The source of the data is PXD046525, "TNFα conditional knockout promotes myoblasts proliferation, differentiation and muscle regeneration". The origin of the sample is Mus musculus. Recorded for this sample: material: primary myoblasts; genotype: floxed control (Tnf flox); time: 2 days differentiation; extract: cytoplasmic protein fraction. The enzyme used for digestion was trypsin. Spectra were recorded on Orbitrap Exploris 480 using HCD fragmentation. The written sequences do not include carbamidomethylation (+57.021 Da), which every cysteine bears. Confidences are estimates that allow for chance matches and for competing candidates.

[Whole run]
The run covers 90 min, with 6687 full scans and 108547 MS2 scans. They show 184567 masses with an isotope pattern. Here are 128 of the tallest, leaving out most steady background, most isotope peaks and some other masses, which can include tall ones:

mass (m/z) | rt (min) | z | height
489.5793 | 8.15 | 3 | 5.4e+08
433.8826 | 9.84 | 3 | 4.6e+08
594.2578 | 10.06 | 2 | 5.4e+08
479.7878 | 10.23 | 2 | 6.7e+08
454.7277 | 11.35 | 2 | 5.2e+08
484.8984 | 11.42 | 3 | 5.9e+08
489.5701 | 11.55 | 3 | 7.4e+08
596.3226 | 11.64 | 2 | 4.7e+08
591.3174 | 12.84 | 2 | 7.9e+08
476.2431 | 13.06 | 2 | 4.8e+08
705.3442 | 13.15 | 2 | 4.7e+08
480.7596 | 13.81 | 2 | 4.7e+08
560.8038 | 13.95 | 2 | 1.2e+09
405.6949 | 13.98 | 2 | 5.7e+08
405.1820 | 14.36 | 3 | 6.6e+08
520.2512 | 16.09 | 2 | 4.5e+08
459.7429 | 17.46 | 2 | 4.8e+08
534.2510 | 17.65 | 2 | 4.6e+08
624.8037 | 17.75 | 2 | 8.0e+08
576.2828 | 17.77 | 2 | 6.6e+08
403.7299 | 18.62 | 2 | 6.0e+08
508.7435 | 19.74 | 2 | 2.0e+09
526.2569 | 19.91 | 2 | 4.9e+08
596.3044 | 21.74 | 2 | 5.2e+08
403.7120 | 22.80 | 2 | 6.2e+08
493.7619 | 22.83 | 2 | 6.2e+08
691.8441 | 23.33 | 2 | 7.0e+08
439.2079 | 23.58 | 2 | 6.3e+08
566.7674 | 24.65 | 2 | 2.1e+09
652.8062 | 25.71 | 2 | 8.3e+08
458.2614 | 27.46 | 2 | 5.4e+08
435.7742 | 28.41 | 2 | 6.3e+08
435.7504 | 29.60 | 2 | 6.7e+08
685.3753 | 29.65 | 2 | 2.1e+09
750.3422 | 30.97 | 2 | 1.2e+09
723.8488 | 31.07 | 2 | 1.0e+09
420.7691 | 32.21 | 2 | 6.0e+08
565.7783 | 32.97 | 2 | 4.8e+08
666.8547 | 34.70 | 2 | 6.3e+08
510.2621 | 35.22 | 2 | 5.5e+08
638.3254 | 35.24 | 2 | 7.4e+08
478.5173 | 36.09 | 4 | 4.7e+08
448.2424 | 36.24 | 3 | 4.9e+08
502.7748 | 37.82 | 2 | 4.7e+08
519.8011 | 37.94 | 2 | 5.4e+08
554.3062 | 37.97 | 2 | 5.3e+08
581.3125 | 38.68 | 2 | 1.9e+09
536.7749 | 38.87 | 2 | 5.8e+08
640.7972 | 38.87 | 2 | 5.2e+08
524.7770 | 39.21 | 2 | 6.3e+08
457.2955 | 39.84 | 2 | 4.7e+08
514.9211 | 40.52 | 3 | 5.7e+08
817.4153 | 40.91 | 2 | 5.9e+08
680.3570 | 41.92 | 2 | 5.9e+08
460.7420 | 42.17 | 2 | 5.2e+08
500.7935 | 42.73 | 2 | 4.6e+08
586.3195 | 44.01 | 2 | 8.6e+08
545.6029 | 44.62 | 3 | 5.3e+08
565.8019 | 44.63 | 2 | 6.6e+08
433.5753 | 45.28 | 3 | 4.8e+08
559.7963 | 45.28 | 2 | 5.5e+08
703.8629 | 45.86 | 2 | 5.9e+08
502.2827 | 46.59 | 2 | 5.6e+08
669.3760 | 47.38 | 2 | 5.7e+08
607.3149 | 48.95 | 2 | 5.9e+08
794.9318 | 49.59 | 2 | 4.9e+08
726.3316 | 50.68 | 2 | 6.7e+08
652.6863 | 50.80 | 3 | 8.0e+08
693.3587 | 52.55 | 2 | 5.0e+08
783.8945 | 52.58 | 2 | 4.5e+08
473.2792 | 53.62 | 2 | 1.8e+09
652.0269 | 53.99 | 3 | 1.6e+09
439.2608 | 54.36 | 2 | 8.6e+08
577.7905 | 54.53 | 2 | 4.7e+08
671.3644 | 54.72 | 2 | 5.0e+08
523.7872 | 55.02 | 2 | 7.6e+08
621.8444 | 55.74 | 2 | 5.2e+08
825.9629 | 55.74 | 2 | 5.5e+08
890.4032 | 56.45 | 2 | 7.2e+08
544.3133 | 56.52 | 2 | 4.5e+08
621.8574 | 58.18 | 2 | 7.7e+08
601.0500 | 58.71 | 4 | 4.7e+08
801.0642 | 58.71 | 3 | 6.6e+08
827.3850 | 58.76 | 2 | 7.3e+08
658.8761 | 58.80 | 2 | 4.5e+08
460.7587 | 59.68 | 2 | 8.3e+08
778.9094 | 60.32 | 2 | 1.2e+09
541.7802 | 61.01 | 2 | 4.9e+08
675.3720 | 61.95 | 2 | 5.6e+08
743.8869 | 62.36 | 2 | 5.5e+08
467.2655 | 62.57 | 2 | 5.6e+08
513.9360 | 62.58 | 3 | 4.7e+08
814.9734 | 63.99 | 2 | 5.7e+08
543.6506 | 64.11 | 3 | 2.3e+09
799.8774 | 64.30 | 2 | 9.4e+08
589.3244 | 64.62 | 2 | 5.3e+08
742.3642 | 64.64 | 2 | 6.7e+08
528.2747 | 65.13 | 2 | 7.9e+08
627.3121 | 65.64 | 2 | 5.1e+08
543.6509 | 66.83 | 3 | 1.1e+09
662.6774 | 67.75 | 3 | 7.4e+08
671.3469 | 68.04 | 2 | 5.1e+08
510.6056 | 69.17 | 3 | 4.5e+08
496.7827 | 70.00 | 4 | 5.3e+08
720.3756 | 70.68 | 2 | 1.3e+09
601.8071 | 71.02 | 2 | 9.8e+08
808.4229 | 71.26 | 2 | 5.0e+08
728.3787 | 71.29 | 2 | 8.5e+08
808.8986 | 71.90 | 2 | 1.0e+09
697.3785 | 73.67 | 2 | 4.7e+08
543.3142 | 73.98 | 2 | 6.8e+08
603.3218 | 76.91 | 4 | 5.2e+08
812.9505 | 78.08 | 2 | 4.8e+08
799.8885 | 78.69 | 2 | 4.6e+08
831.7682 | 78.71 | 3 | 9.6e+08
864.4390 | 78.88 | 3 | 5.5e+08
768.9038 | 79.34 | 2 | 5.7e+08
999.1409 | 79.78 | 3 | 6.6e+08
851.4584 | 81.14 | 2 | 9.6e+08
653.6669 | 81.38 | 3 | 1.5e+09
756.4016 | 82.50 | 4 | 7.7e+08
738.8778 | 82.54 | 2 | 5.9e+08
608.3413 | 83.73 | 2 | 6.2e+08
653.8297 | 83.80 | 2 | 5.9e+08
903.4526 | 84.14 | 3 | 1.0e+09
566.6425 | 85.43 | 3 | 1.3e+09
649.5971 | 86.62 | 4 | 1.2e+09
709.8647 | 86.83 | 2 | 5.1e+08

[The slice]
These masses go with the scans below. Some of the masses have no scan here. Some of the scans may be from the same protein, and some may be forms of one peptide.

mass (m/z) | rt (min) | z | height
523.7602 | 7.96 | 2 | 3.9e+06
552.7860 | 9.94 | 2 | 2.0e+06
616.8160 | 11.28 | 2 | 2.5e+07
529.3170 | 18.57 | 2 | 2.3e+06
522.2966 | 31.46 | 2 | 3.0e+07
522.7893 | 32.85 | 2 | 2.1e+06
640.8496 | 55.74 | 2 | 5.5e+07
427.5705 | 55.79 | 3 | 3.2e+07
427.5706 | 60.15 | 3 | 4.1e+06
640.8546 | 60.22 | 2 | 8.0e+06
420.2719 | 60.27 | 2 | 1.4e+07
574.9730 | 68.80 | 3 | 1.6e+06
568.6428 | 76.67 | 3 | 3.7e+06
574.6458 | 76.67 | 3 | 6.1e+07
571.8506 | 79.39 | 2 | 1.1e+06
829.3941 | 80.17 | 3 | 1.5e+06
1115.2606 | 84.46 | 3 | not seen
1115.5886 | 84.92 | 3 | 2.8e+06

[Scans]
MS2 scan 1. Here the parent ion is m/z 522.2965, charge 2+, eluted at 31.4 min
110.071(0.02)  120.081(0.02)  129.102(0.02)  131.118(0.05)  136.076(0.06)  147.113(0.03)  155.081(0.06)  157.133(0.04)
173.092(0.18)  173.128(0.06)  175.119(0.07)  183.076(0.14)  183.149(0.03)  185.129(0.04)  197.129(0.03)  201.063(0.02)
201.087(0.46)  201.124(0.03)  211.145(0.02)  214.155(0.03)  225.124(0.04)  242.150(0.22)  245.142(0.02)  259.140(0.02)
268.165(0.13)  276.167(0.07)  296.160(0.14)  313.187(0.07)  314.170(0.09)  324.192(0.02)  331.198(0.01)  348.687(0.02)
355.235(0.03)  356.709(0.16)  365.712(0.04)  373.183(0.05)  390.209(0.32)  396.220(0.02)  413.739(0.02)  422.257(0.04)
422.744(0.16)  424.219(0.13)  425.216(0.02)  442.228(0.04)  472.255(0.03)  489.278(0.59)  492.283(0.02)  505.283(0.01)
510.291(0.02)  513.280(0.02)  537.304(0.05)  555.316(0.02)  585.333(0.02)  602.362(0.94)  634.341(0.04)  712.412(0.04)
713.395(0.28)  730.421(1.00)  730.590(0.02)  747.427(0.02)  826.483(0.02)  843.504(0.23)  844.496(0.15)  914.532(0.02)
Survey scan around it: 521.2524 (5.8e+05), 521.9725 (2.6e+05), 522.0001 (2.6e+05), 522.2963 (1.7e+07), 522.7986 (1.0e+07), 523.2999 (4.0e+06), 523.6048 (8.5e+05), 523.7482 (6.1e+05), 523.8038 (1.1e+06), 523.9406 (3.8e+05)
Peak labels: 157.133 [internal AI-CO], 173.092 [a2], 175.119 [y1], 183.076 [b2-H2O], 185.129 [internal AI], 201.087 [b2], 214.155 [internal IQ-CO], 242.150 [internal IQ], 245.142 [y4^2], 259.140 [y2-NH3], 276.167 [y2], 296.160 [b3-H2O], 313.187 [internal AIQ], 314.170 [b3], 355.235 [internal IQL], 356.709 [y6-H2O^2], 365.712 [y6^2], 373.183 [y3-NH3], 390.209 [y3], 413.739 [y7-NH3^2], 422.257 [y7^2], 424.219 [b4-H2O], 442.228 [b4], 472.255 [y4-NH3], 489.278 [y4], 537.304 [b5-H2O], 555.316 [b5], 585.333 [y5-NH3], 602.362 [y5], 712.412 [y6-H2O], 713.395 [y6-NH3], 730.421 [y6], 826.483 [y7-NH3], 843.504 [y7]
Ranked matches:
#1 EAIQLVNTR 0.99
Source protein: Delta-1-pyrroline-5-carboxylate synthase (Aldh18a1, Q9Z110)

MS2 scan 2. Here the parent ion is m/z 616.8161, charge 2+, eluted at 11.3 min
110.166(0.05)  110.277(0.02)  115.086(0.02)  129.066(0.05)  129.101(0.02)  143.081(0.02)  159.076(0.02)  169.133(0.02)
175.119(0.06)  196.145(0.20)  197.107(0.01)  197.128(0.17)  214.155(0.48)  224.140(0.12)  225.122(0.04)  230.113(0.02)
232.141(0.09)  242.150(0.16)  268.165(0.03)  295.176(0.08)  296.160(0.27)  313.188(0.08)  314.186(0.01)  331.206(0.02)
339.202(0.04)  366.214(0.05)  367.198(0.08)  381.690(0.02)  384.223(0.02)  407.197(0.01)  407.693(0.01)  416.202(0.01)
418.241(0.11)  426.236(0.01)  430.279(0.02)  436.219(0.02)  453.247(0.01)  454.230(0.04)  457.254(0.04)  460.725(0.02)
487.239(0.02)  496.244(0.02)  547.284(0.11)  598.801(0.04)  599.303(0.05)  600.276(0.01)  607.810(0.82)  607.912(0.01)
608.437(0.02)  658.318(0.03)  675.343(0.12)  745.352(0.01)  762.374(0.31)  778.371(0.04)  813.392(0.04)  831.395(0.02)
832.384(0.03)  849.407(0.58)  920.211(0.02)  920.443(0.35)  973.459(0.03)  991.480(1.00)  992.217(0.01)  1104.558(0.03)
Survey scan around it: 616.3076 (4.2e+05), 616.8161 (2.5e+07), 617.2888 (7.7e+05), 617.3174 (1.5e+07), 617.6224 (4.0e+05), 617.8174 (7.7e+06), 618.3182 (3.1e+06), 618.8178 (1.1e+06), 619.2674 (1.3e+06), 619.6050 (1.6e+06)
Peak labels: 115.086 [internal AA-CO], 143.081 [internal AA], 159.076 [internal AS], 175.119 [y1], 214.155 [a2], 224.140 [b2-H2O], 225.122 [b2-NH3], 230.113 [internal AAS], 232.141 [y2], 242.150 [b2], 295.176 [b3-H2O], 296.160 [b3-NH3], 313.188 [b3], 331.206 [y3], 366.214 [b4-H2O], 367.198 [b4-NH3], 381.690 [y7^2], 384.223 [b4], 416.202 [y8-H2O^2], 418.241 [y4], 453.247 [b5-H2O], 454.230 [b5-NH3], 460.725 [y9^2], 487.239 [y10-H2O^2], 496.244 [y10^2], 547.284 [y5], 607.810 [precursor-H2O^2], 658.318 [y6-NH3], 675.343 [y6], 745.352 [y7-NH3], 762.374 [y7], 831.395 [y8-H2O], 832.384 [y8-NH3], 849.407 [y8], 920.443 [y9], 991.480 [y10], 1104.558 [y11]
Ranked matches:
#1 QIAASSQESVGR 0.99
Source protein: Delta-1-pyrroline-5-carboxylate synthase (Aldh18a1, Q9Z110)

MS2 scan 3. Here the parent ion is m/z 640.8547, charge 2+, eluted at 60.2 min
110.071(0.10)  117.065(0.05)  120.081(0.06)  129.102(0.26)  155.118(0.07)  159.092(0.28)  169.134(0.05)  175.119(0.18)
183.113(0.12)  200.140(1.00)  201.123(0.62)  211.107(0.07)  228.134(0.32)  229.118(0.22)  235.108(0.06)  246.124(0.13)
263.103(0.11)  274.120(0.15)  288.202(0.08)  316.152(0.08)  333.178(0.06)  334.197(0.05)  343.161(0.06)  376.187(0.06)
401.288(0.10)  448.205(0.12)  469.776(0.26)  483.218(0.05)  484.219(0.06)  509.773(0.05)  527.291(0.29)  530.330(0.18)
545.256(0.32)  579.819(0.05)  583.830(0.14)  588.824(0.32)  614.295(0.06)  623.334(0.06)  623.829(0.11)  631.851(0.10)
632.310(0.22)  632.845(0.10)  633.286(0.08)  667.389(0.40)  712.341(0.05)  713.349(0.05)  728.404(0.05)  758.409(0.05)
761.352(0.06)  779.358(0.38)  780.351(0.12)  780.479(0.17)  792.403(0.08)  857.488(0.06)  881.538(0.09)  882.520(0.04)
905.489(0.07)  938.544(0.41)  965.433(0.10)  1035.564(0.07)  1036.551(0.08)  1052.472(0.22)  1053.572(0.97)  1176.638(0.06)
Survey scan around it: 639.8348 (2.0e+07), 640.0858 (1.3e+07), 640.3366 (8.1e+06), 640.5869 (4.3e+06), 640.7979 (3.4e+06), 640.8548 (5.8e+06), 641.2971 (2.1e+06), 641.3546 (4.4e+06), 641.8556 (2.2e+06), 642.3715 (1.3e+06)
Peak labels: 110.071 [immonium H], 175.119 [y1], 200.140 [a2], 201.123 [internal LN[Deamidated]-CO], 211.107 [b2-NH3], 228.134 [b2], 229.118 [internal LN[Deamidated]], 288.202 [y2], 334.197 [y5^2], 343.161 [b3], 376.187 [b7^2], 401.288 [y3], 469.776 [y8^2], 483.218 [b5-H2O], 527.291 [y9^2], 530.330 [y4], 583.830 [y10^2], 631.851 [precursor-H2O^2], 667.389 [y5], 780.479 [y6], 938.544 [y8], 1035.564 [y9-H2O], 1036.551 [y9-NH3], 1053.572 [y9]
Ranked matches:
#1 NLN[Deamidated]GTLHELLR 0.99
Source protein: Delta-1-pyrroline-5-carboxylate synthase (Aldh18a1, Q9Z110)

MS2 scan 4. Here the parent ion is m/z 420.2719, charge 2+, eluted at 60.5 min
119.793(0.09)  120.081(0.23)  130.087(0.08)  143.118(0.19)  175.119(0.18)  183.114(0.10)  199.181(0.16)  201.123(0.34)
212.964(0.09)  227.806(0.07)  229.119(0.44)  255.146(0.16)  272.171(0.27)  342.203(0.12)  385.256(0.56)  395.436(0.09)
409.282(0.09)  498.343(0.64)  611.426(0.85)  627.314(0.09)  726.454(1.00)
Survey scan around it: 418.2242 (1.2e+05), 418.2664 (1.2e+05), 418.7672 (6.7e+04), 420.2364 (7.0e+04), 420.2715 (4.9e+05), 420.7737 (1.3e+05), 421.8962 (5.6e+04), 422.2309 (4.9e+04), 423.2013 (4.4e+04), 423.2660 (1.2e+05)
Peak labels: 175.119 [y1], 201.123 [a2], 229.119 [b2], 255.146 [y2-NH3], 272.171 [y2], 342.203 [b3], 385.256 [y3], 498.343 [y4], 611.426 [y5], 726.454 [y6]
Ranked matches:
#1 IDLIIPR 0.98
Source protein: Delta-1-pyrroline-5-carboxylate synthase (Aldh18a1, Q9Z110) (or a close relative)

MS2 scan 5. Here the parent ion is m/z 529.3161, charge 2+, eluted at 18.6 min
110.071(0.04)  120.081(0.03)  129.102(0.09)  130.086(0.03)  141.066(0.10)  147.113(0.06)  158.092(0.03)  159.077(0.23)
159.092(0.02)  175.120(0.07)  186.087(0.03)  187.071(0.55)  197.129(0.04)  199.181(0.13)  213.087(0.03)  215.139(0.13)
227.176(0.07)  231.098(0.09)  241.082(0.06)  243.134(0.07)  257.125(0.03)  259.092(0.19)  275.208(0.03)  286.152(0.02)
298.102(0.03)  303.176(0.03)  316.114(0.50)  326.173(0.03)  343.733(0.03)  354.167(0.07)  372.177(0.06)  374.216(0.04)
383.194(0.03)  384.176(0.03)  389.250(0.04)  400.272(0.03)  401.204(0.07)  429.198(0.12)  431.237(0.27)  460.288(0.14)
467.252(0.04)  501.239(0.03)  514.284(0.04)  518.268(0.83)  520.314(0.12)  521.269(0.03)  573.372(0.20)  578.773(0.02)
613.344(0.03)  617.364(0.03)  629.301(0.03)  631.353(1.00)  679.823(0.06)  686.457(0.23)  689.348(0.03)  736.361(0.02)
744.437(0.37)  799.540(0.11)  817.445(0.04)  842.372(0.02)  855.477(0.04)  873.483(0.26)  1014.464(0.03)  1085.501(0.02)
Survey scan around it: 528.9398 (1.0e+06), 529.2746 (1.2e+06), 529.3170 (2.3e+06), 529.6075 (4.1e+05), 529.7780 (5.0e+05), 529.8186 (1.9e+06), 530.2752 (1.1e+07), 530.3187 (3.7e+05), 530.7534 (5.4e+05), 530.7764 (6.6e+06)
Peak labels: 129.102 [y1-H2O], 130.086 [y1-NH3], 147.113 [y1], 231.098 [a2], 241.082 [b2-H2O], 259.092 [b2], 275.208 [y2], 343.733 [y6^2], 354.167 [b3-H2O], 372.177 [b3], 389.250 [y3], 400.272 [y7^2], 460.288 [y4], 467.252 [b4-H2O], 520.314 [precursor-H2O^2], 573.372 [y5], 686.457 [y6], 799.540 [y7]
Ranked matches:
#1 EEILLANKK 0.99
Source protein: Delta-1-pyrroline-5-carboxylate synthase (Aldh18a1, Q9Z110)

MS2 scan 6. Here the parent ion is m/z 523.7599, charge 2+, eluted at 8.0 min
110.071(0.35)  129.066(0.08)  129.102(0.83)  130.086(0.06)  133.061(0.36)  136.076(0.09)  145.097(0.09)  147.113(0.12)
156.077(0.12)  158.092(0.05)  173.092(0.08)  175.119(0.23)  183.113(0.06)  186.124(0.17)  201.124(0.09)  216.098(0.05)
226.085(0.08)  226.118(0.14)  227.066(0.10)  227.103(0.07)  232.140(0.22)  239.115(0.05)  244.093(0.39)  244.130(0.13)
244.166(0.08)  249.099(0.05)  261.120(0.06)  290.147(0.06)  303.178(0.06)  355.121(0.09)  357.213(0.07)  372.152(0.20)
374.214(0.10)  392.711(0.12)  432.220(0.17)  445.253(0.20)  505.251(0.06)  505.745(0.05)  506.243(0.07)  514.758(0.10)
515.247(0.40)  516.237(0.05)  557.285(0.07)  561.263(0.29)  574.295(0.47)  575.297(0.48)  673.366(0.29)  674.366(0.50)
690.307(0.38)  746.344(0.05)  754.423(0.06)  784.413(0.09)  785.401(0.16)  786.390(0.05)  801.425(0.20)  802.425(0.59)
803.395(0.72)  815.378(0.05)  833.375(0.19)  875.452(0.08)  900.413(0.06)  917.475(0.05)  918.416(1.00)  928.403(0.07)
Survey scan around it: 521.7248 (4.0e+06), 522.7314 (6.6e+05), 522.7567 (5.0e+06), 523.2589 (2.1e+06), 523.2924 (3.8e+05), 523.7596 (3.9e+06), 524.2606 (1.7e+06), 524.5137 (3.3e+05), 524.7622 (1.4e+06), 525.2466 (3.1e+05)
Peak labels: 158.092 [y1-NH3], 175.119 [y1], 226.118 [b2-H2O], 227.103 [b2-NH3], 232.140 [y2], 244.130 [b2], 357.213 [b3], 432.220 [y4], 514.758 [precursor-H2O^2], 515.247 [precursor-NH3^2], 561.263 [y5], 690.307 [y6], 803.395 [y7], 815.378 [b7], 900.413 [y8-H2O], 918.416 [y8]
Ranked matches:
#1 KDLEEAEGR 0.99
Source protein: Delta-1-pyrroline-5-carboxylate synthase (Aldh18a1, Q9Z110)

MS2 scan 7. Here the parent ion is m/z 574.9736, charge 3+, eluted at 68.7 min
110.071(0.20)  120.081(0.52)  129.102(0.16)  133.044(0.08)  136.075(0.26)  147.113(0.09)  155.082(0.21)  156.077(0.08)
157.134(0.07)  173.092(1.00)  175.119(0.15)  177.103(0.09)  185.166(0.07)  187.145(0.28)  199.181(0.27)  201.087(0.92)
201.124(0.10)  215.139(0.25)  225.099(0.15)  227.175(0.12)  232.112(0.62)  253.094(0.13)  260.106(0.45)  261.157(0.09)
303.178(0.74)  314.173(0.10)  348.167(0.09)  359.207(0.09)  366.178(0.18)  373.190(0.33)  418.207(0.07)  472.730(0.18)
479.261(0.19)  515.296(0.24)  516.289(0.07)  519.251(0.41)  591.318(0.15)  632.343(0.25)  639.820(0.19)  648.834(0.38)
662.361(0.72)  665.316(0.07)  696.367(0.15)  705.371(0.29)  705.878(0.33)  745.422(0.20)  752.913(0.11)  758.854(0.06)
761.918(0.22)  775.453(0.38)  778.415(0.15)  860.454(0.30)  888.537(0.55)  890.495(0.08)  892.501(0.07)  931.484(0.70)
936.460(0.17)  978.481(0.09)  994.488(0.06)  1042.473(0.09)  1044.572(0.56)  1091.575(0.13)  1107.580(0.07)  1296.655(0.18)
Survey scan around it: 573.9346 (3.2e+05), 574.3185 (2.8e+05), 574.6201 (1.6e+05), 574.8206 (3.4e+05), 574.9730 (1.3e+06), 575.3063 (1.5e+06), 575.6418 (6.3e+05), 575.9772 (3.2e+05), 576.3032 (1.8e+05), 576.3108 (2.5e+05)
Peak labels: 110.071 [immonium H], 173.092 [a2], 175.119 [y1], 187.145 [internal LT-CO], 199.181 [internal II-CO], 201.087 [b2], 215.139 [internal LT], 225.099 [internal N[Deamidated]H-CO], 227.175 [internal II], 253.094 [internal N[Deamidated]H], 303.178 [y2], 314.173 [b3], 366.178 [internal IN[Deamidated]H], 418.207 [y3], 479.261 [internal IIN[Deamidated]H], 519.251 [y4], 591.318 [y10^2], 632.343 [y5], 639.820 [y11-H2O^2], 648.834 [y11^2], 696.367 [y12-H2O^2], 705.371 [y12^2], 705.878 [y12^2 M+1], 745.422 [y6], 752.913 [y13-H2O^2], 761.918 [y13^2], 860.454 [y7], 931.484 [y8], 978.481 [b9], 1044.572 [y9], 1091.575 [b10], 1296.655 [y11]
Ranked matches:
#1 AEIIN[Deamidated]HLADLLTDQR 0.99
Source protein: Delta-1-pyrroline-5-carboxylate synthase (Aldh18a1, Q9Z110)

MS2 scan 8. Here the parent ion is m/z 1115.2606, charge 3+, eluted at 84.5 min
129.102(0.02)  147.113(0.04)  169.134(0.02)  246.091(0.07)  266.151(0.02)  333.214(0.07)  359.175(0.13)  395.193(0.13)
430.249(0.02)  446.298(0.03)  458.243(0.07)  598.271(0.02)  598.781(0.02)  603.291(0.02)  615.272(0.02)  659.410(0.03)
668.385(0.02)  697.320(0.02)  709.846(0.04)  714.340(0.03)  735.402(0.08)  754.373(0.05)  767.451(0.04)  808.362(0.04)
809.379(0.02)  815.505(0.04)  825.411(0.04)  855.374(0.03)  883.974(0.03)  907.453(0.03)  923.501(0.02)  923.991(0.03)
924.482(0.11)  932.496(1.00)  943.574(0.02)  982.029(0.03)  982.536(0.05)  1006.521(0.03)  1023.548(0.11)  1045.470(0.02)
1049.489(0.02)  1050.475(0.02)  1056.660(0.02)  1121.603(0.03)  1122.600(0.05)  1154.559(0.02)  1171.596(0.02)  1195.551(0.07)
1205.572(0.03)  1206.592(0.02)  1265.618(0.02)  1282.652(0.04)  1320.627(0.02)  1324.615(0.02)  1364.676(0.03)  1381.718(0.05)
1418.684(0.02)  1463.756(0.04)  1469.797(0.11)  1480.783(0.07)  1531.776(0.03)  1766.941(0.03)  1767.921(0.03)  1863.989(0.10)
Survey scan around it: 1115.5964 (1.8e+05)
Peak labels: 129.102 [y1-H2O], 147.113 [y1], 246.091 [b2], 266.151 [internal PPA], 333.214 [y3], 359.175 [b3], 395.193 [internal PPAE], 430.249 [a4], 446.298 [y4], 458.243 [b4], 659.410 [y6], 668.385 [b6], 735.402 [y14^2], 767.451 [b7], 815.505 [y8], 883.974 [y17^2], 923.991 [y18-NH3^2], 932.496 [y18^2], 982.029 [y19^2], 982.536 [b9], 1265.618 [b12-NH3], 1282.652 [b12], 1381.718 [b13], 1463.756 [b14-NH3], 1469.797 [y14], 1480.783 [b14], 1766.941 [y17], 1863.989 [y18]
Ranked matches:
#1 MNIVPIVNTNDAVVPPAEPNSDLQGVNVISVK 0.99
Source protein: Delta-1-pyrroline-5-carboxylate synthase (Aldh18a1, Q9Z110)

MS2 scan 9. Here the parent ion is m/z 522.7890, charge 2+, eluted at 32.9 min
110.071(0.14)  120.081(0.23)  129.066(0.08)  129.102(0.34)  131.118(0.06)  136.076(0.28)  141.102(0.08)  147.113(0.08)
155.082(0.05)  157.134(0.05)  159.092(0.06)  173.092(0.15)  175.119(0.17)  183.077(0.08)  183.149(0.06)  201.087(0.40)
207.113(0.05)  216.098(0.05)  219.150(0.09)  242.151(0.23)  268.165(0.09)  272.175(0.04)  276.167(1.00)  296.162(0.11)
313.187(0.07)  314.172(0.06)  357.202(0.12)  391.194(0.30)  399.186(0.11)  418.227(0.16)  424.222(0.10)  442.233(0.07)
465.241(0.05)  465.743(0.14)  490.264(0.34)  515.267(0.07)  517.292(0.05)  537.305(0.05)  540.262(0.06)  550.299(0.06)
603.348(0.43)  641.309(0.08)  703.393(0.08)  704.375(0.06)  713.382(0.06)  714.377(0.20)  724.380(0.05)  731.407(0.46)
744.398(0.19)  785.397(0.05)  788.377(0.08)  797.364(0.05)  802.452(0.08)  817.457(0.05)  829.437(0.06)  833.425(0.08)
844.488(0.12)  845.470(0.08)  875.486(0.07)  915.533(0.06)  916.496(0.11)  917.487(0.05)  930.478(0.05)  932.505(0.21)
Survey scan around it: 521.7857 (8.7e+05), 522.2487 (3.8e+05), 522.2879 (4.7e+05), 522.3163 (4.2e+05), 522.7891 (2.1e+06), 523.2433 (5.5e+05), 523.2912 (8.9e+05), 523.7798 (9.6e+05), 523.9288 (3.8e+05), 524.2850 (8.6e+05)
Against scan 1, the neutral mass is about 0.98 Da heavier. The peaks in common include that scan's b2, b3, b4, y1 and y2. Shifted by that mass: that scan's y3 to 391.194, y4 to 490.264, y5 to 603.348, y6 to 731.407, y7 to 844.488.
Peak labels: 173.092 [a2], 175.119 [y1], 183.077 [b2-H2O], 201.087 [b2], 242.151 [internal IQ], 276.167 [y2], 296.162 [b3-H2O], 313.187 [internal AIQ], 314.172 [b3], 357.202 [y6-H2O^2], 391.194 [y3], 424.222 [b4-H2O], 442.233 [b4], 490.264 [y4], 537.305 [b5-H2O], 603.348 [y5], 714.377 [y6-NH3], 731.407 [y6], 844.488 [y7], 915.533 [y8]
Ranked matches:
#1 EAIQLVN[Deamidated]TR 0.99
Source protein: Delta-1-pyrroline-5-carboxylate synthase (Aldh18a1, Q9Z110)

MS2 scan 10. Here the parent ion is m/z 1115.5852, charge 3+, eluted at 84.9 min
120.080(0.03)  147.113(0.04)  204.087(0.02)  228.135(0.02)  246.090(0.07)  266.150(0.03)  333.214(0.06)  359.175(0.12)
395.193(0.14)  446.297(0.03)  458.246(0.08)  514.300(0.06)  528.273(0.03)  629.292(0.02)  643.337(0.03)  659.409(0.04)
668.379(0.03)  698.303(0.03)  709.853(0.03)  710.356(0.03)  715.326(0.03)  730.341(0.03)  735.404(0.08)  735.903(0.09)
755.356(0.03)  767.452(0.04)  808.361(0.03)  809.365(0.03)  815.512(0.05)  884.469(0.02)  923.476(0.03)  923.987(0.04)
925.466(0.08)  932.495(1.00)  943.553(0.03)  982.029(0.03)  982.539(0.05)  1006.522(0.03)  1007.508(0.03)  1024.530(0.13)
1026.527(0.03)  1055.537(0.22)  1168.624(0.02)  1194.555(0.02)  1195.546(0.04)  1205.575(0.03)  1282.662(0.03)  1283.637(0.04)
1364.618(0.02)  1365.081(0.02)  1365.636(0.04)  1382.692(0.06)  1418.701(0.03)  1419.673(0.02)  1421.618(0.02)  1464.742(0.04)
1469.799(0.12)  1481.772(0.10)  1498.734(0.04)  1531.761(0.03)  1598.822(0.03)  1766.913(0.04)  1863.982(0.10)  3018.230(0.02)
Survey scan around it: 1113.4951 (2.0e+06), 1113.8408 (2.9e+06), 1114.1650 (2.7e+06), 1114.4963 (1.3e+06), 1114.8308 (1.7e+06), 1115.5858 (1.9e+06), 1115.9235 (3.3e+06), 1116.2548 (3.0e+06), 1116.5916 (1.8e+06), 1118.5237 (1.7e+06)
Against scan 8, this peptide measures about 0.97 Da heavier. Shared peaks include that scan's y4, y6, y14, y14^2, y17, y18, y18^2 and y19^2. Moved by the same mass: that scan's b12 to 1283.637, b13 to 1382.692, b14 to 1481.772.
Peak labels: 147.113 [y1], 228.135 [internal NI], 246.090 [b2], 266.150 [internal PPA], 333.214 [y3], 359.175 [b3], 395.193 [internal PPAE], 446.297 [y4], 458.246 [b4], 659.409 [y6], 668.379 [b6], 735.404 [y14^2], 735.903 [y14^2 M+1], 767.452 [b7], 923.987 [y18-NH3^2], 932.495 [y18^2], 943.553 [y9], 982.029 [y19^2], 982.539 [b9], 1283.637 [b12], 1382.692 [b13], 1464.742 [b14-NH3], 1469.799 [y14], 1481.772 [b14], 1598.822 [y15], 1766.913 [y17], 1863.982 [y18]
Ranked matches:
#1 MNIVPIVNTN[Deamidated]DAVVPPAEPNSDLQGVNVISVK 0.85
#2 MNIVPIVN[Deamidated]TNDAVVPPAEPNSDLQGVNVISVK 0.05
Same sequence; the site is what is uncertain.
Source protein: Delta-1-pyrroline-5-carboxylate synthase (Aldh18a1, Q9Z110)

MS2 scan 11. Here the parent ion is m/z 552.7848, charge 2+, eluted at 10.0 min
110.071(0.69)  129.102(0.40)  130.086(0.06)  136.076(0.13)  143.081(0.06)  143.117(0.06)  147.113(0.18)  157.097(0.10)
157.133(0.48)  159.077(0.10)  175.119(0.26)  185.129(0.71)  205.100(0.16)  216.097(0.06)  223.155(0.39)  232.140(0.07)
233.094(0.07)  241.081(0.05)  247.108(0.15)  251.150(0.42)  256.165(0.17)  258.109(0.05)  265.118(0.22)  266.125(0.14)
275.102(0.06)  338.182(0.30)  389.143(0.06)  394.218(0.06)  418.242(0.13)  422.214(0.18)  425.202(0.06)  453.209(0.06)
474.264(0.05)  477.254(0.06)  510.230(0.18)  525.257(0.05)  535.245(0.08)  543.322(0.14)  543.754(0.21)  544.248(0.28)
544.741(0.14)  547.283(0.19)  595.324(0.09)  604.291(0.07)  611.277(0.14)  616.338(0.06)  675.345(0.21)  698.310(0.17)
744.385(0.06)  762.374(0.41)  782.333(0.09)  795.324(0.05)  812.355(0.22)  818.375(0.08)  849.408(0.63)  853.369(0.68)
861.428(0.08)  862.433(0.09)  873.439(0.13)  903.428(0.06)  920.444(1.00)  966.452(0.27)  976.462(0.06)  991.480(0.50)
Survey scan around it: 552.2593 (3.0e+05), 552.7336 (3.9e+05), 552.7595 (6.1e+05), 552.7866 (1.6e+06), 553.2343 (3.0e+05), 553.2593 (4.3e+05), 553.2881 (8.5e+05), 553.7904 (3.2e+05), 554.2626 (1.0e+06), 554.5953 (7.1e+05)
Relative to scan 2, this peptide measures about 128.06 Da lighter. Recurring here: scan 2's y2, y4, y5, y6, y7, y8, y9 and y10. Shifted by that mass: scan 2's b3 to 185.129 (b2 here), b4 to 256.165 (b3 here).
Peak labels: 157.133 [a2], 175.119 [y1], 185.129 [b2], 232.140 [y2], 256.165 [b3], 418.242 [y4], 425.202 [y8^2], 547.283 [y5], 675.345 [y6], 762.374 [y7], 849.408 [y8], 873.439 [b9], 920.444 [y9], 991.480 [y10]
Ranked matches:
#1 IAASSQESVGR 0.99
Source protein: Delta-1-pyrroline-5-carboxylate synthase (Aldh18a1, Q9Z110)

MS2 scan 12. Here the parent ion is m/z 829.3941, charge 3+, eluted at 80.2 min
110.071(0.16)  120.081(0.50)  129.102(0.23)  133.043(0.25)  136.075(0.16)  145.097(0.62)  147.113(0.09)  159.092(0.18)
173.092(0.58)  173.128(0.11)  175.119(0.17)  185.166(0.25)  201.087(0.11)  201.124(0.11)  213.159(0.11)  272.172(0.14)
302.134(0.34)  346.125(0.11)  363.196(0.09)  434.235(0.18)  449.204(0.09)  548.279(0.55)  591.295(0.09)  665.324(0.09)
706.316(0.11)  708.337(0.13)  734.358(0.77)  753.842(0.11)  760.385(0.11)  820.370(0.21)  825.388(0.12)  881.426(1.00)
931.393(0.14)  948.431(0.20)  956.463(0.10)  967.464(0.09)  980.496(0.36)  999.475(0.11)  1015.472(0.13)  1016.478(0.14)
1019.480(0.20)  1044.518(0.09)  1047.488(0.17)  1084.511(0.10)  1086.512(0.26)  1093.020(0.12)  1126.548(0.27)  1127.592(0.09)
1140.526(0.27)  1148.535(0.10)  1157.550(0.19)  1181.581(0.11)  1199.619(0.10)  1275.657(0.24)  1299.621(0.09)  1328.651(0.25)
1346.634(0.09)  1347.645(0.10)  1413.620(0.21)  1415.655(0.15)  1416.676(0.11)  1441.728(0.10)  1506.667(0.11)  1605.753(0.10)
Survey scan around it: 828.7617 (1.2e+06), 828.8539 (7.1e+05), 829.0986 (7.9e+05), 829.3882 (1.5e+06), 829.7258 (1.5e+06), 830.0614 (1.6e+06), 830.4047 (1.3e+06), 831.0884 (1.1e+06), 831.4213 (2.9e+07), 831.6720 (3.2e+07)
Peak labels: 110.071 [immonium H], 120.081 [immonium F], 133.043 [immonium C(cam)], 145.097 [a2], 159.092 [immonium W], 173.092 [b2], 175.119 [y1], 201.087 [internal AE], 302.134 [b3], 363.196 [y3], 434.235 [y4], 449.204 [b4], 548.279 [y5], 734.358 [y6], 753.842 [b13^2], 881.426 [y7], 956.463 [b8-H2O], 980.496 [y8], 1019.480 [y17^2], 1084.511 [y18-NH3^2], 1093.020 [y18^2], 1140.526 [y9], 1148.535 [y19-H2O^2], 1157.550 [y19^2], 1346.634 [b12], 1347.645 [b12 M+1], 1413.620 [y12], 1506.667 [b13]
Ranked matches:
#1 TAEFFLQHVDSACVFWNASTR 0.99
Source protein: Delta-1-pyrroline-5-carboxylate synthase (Aldh18a1, Q9Z110)

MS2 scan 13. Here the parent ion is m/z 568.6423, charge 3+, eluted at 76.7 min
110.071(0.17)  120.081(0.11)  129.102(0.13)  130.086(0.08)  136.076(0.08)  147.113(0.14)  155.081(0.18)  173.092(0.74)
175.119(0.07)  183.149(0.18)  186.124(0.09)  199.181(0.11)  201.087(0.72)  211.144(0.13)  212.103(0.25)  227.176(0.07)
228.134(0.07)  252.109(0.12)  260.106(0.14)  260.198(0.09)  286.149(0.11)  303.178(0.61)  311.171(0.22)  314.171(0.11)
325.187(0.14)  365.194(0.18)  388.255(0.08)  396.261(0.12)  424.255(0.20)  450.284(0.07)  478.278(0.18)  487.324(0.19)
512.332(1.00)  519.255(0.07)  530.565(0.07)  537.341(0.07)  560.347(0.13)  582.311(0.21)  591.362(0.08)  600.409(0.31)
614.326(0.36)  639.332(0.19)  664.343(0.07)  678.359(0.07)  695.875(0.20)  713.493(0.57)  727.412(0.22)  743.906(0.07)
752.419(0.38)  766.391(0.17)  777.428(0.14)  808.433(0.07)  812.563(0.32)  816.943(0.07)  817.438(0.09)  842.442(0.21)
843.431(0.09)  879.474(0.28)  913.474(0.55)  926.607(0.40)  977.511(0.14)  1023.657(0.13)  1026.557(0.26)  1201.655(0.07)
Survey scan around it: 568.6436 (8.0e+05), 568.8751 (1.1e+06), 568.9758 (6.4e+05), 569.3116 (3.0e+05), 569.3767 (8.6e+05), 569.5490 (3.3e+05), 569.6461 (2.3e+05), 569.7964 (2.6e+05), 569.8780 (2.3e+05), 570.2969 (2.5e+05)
Peak labels: 110.071 [immonium H], 173.092 [a2], 175.119 [y1], 199.181 [internal II-CO], 201.087 [b2], 227.176 [internal II], 228.134 [internal IN], 252.109 [internal NH], 286.149 [y2-NH3], 303.178 [y2], 314.171 [b3], 365.194 [internal INH], 478.278 [internal IINH], 582.311 [y10^2], 614.326 [y5], 639.332 [y11^2], 678.359 [b6], 695.875 [y12^2], 727.412 [y6], 743.906 [y13-NH3^2], 752.419 [y13^2], 808.433 [y14-NH3^2], 816.943 [y14^2], 817.438 [y14^2 M+1], 842.442 [y7], 913.474 [y8], 977.511 [b9], 1026.557 [y9]
Ranked matches:
#1 AEIINHLADLLT[Dehydrated]DQR 0.45
#2 AEIINHLADLLTD[Dehydrated]QR 0.25
Same sequence; the site is what is uncertain.
Source protein: Delta-1-pyrroline-5-carboxylate synthase (Aldh18a1, Q9Z110), if the peptide is right

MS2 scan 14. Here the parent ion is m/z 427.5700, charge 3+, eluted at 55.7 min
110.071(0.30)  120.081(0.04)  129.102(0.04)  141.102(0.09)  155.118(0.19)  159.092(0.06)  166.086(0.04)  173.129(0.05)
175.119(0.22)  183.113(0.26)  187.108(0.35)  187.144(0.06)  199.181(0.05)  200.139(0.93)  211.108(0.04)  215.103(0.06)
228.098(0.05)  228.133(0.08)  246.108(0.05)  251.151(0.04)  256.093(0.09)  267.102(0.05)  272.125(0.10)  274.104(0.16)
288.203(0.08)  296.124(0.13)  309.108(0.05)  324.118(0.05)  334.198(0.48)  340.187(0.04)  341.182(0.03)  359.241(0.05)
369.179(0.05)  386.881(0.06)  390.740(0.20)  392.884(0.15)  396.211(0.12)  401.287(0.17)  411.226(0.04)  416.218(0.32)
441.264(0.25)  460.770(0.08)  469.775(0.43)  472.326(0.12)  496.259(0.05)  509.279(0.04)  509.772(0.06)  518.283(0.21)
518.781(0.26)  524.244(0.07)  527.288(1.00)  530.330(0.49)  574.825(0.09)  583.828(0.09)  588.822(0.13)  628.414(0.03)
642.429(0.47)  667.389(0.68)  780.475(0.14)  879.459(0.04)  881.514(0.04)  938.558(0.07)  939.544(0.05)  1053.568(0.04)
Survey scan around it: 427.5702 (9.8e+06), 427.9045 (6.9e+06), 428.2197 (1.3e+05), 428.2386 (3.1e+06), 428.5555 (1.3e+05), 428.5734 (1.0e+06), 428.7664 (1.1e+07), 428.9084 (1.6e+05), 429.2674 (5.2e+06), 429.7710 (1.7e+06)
Same neutral mass as scan 3, at another charge, but 5 min earlier. Recurring here: that scan's y4, y5, y5^2, y6, y8^2, y9, y9^2 and y10^2.
Peak labels: 110.071 [immonium H], 175.119 [y1], 200.139 [a2], 211.108 [b2-NH3], 228.133 [b2], 251.151 [internal LH], 256.093 [internal N[Deamidated]GT-H2O], 274.104 [internal N[Deamidated]GT], 288.203 [y2], 334.198 [y5^2], 390.740 [y6^2], 401.287 [y3], 441.264 [y7^2], 460.770 [y8-H2O^2], 469.775 [y8^2], 518.283 [y9-H2O^2], 518.781 [y9-H2O^2 M+1], 527.288 [y9^2], 530.330 [y4], 574.825 [y10-H2O^2], 583.828 [y10^2], 667.389 [y5], 780.475 [y6], 881.514 [y7], 1053.568 [y9]
Ranked matches:
#1 NLN[Deamidated]GTLHELLR 0.99
Source protein: Delta-1-pyrroline-5-carboxylate synthase (Aldh18a1, Q9Z110)

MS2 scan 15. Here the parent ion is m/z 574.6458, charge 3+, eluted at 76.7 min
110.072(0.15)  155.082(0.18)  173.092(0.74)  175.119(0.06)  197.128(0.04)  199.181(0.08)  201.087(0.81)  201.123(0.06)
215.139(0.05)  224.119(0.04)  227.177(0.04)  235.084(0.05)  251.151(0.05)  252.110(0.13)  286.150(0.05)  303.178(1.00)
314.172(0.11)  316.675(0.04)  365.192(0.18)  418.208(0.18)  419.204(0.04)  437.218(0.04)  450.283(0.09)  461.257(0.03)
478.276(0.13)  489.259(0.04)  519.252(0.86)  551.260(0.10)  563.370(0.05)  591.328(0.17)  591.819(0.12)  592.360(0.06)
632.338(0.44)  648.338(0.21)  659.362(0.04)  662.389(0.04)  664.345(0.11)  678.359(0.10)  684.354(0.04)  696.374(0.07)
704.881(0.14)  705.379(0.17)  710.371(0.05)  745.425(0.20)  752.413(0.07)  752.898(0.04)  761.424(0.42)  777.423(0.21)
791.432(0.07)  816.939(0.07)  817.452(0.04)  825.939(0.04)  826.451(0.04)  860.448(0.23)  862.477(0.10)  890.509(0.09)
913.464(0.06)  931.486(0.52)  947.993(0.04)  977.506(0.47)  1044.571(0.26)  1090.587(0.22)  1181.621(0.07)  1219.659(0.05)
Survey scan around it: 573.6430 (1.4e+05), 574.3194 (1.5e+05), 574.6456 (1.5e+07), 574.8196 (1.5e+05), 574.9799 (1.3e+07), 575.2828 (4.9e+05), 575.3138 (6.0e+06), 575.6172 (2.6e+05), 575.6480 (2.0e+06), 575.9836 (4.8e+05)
Against scan 7, the neutral mass is about 0.98 Da lighter. The peaks in common include scan 7's y3, y4, y5, y6, y7, y8, y9 and y10^2. Shifted by that mass, divided by the ion's charge: that scan's b9 to 977.506, b10 to 1090.587, y11^2 to 648.338, y12^2 to 704.881, y13^2 to 761.424.
Peak labels: 110.072 [immonium H], 173.092 [a2], 175.119 [y1], 197.128 [internal LT-H2O], 199.181 [internal II-CO], 201.087 [b2], 215.139 [internal LT], 227.177 [internal II], 251.151 [internal HL], 252.110 [internal NH], 286.150 [y2-NH3], 303.178 [y2], 314.172 [b3], 316.675 [y5^2], 365.192 [internal INH], 418.208 [y3], 437.218 [internal HLAD], 478.276 [internal IINH], 489.259 [b9^2], 519.252 [y4], 591.328 [y10^2], 632.338 [y5], 648.338 [y11^2], 678.359 [b6], 696.374 [y12-NH3^2], 704.881 [y12^2], 705.379 [y12^2 M+1], 710.371 [b13^2], 745.425 [y6], 752.413 [y13-H2O^2], 761.424 [y13^2], 791.432 [b7], 816.939 [y14-H2O^2], 825.939 [y14^2], 860.448 [y7], 862.477 [b8], 913.464 [y8-H2O], 931.486 [y8], 977.506 [b9], 1044.571 [y9], 1090.587 [b10], 1181.621 [y10]
Ranked matches:
#1 AEIINHLADLLTDQR 0.99
Source protein: Delta-1-pyrroline-5-carboxylate synthase (Aldh18a1, Q9Z110)

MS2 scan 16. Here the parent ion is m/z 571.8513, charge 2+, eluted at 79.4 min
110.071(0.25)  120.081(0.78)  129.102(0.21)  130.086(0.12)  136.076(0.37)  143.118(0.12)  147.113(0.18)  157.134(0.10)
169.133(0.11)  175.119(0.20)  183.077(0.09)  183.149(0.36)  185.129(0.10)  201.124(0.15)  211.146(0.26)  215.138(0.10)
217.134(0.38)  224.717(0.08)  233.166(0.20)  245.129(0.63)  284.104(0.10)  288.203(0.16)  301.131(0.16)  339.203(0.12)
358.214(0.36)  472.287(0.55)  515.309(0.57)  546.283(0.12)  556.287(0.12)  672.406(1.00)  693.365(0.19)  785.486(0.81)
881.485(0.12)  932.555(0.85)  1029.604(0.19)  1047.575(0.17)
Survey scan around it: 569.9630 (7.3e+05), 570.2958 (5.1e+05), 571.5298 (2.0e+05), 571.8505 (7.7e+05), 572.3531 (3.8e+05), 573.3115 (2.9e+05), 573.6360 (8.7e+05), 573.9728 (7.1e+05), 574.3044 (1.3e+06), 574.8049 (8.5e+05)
Peak labels: 120.081 [immonium F], 175.119 [y1], 183.149 [a2], 201.124 [internal TV], 211.146 [b2], 215.138 [internal IT], 245.129 [y2-NH3], 358.214 [b3], 472.287 [y4], 515.309 [y9^2], 672.406 [y6], 785.486 [y7], 932.555 [y8], 1029.604 [y9]
Ranked matches:
#1 IPFITVPLSR 0.99
Source protein: Delta-1-pyrroline-5-carboxylate synthase (Aldh18a1, Q9Z110)

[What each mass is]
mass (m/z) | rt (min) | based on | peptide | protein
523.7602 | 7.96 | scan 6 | KDLEEAEGR | Aldh18a1
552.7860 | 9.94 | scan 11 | IAASSQESVGR | Aldh18a1
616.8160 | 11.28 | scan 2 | QIAASSQESVGR | Aldh18a1
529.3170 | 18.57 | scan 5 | EEILLANKK | Aldh18a1
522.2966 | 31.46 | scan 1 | EAIQLVNTR | Aldh18a1
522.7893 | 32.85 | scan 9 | EAIQLVN[Deamidated]TR | Aldh18a1
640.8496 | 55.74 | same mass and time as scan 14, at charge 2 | NLN[Deamidated]GTLHELLR | Aldh18a1
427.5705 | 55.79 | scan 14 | NLN[Deamidated]GTLHELLR | Aldh18a1
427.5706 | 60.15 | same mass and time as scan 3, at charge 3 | NLN[Deamidated]GTLHELLR | Aldh18a1
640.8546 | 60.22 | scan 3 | NLN[Deamidated]GTLHELLR | Aldh18a1
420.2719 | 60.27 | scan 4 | IDLIIPR | Aldh18a1 (or a close relative)
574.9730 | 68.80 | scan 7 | AEIIN[Deamidated]HLADLLTDQR | Aldh18a1
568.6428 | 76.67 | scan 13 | AEIINHLADLLT[Dehydrated]DQR (only a guess) | Aldh18a1, if the peptide is right
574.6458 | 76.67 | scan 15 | AEIINHLADLLTDQR | Aldh18a1
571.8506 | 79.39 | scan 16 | IPFITVPLSR | Aldh18a1
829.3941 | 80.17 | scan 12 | TAEFFLQHVDSACVFWNASTR | Aldh18a1
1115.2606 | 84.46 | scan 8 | MNIVPIVNTNDAVVPPAEPNSDLQGVNVISVK | Aldh18a1
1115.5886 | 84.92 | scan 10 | MNIVPIVNTN[Deamidated]DAVVPPAEPNSDLQGVNVISVK (site uncertain) | Aldh18a1

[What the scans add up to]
- Scans 1, 2, 3, 4, 5, 6, 7, 8, 9, 10, 11, 12, 14, 15 and 16: 11 peptides of Delta-1-pyrroline-5-carboxylate synthase (Aldh18a1, Q9Z110). These scans cover residues 46-55, 202-244, 386-417, 442-453, 531-539, 552-558 and 706-726 of its 795 residues. 1 of the peptides could also come from a close relative. Scan 13 may belong here too.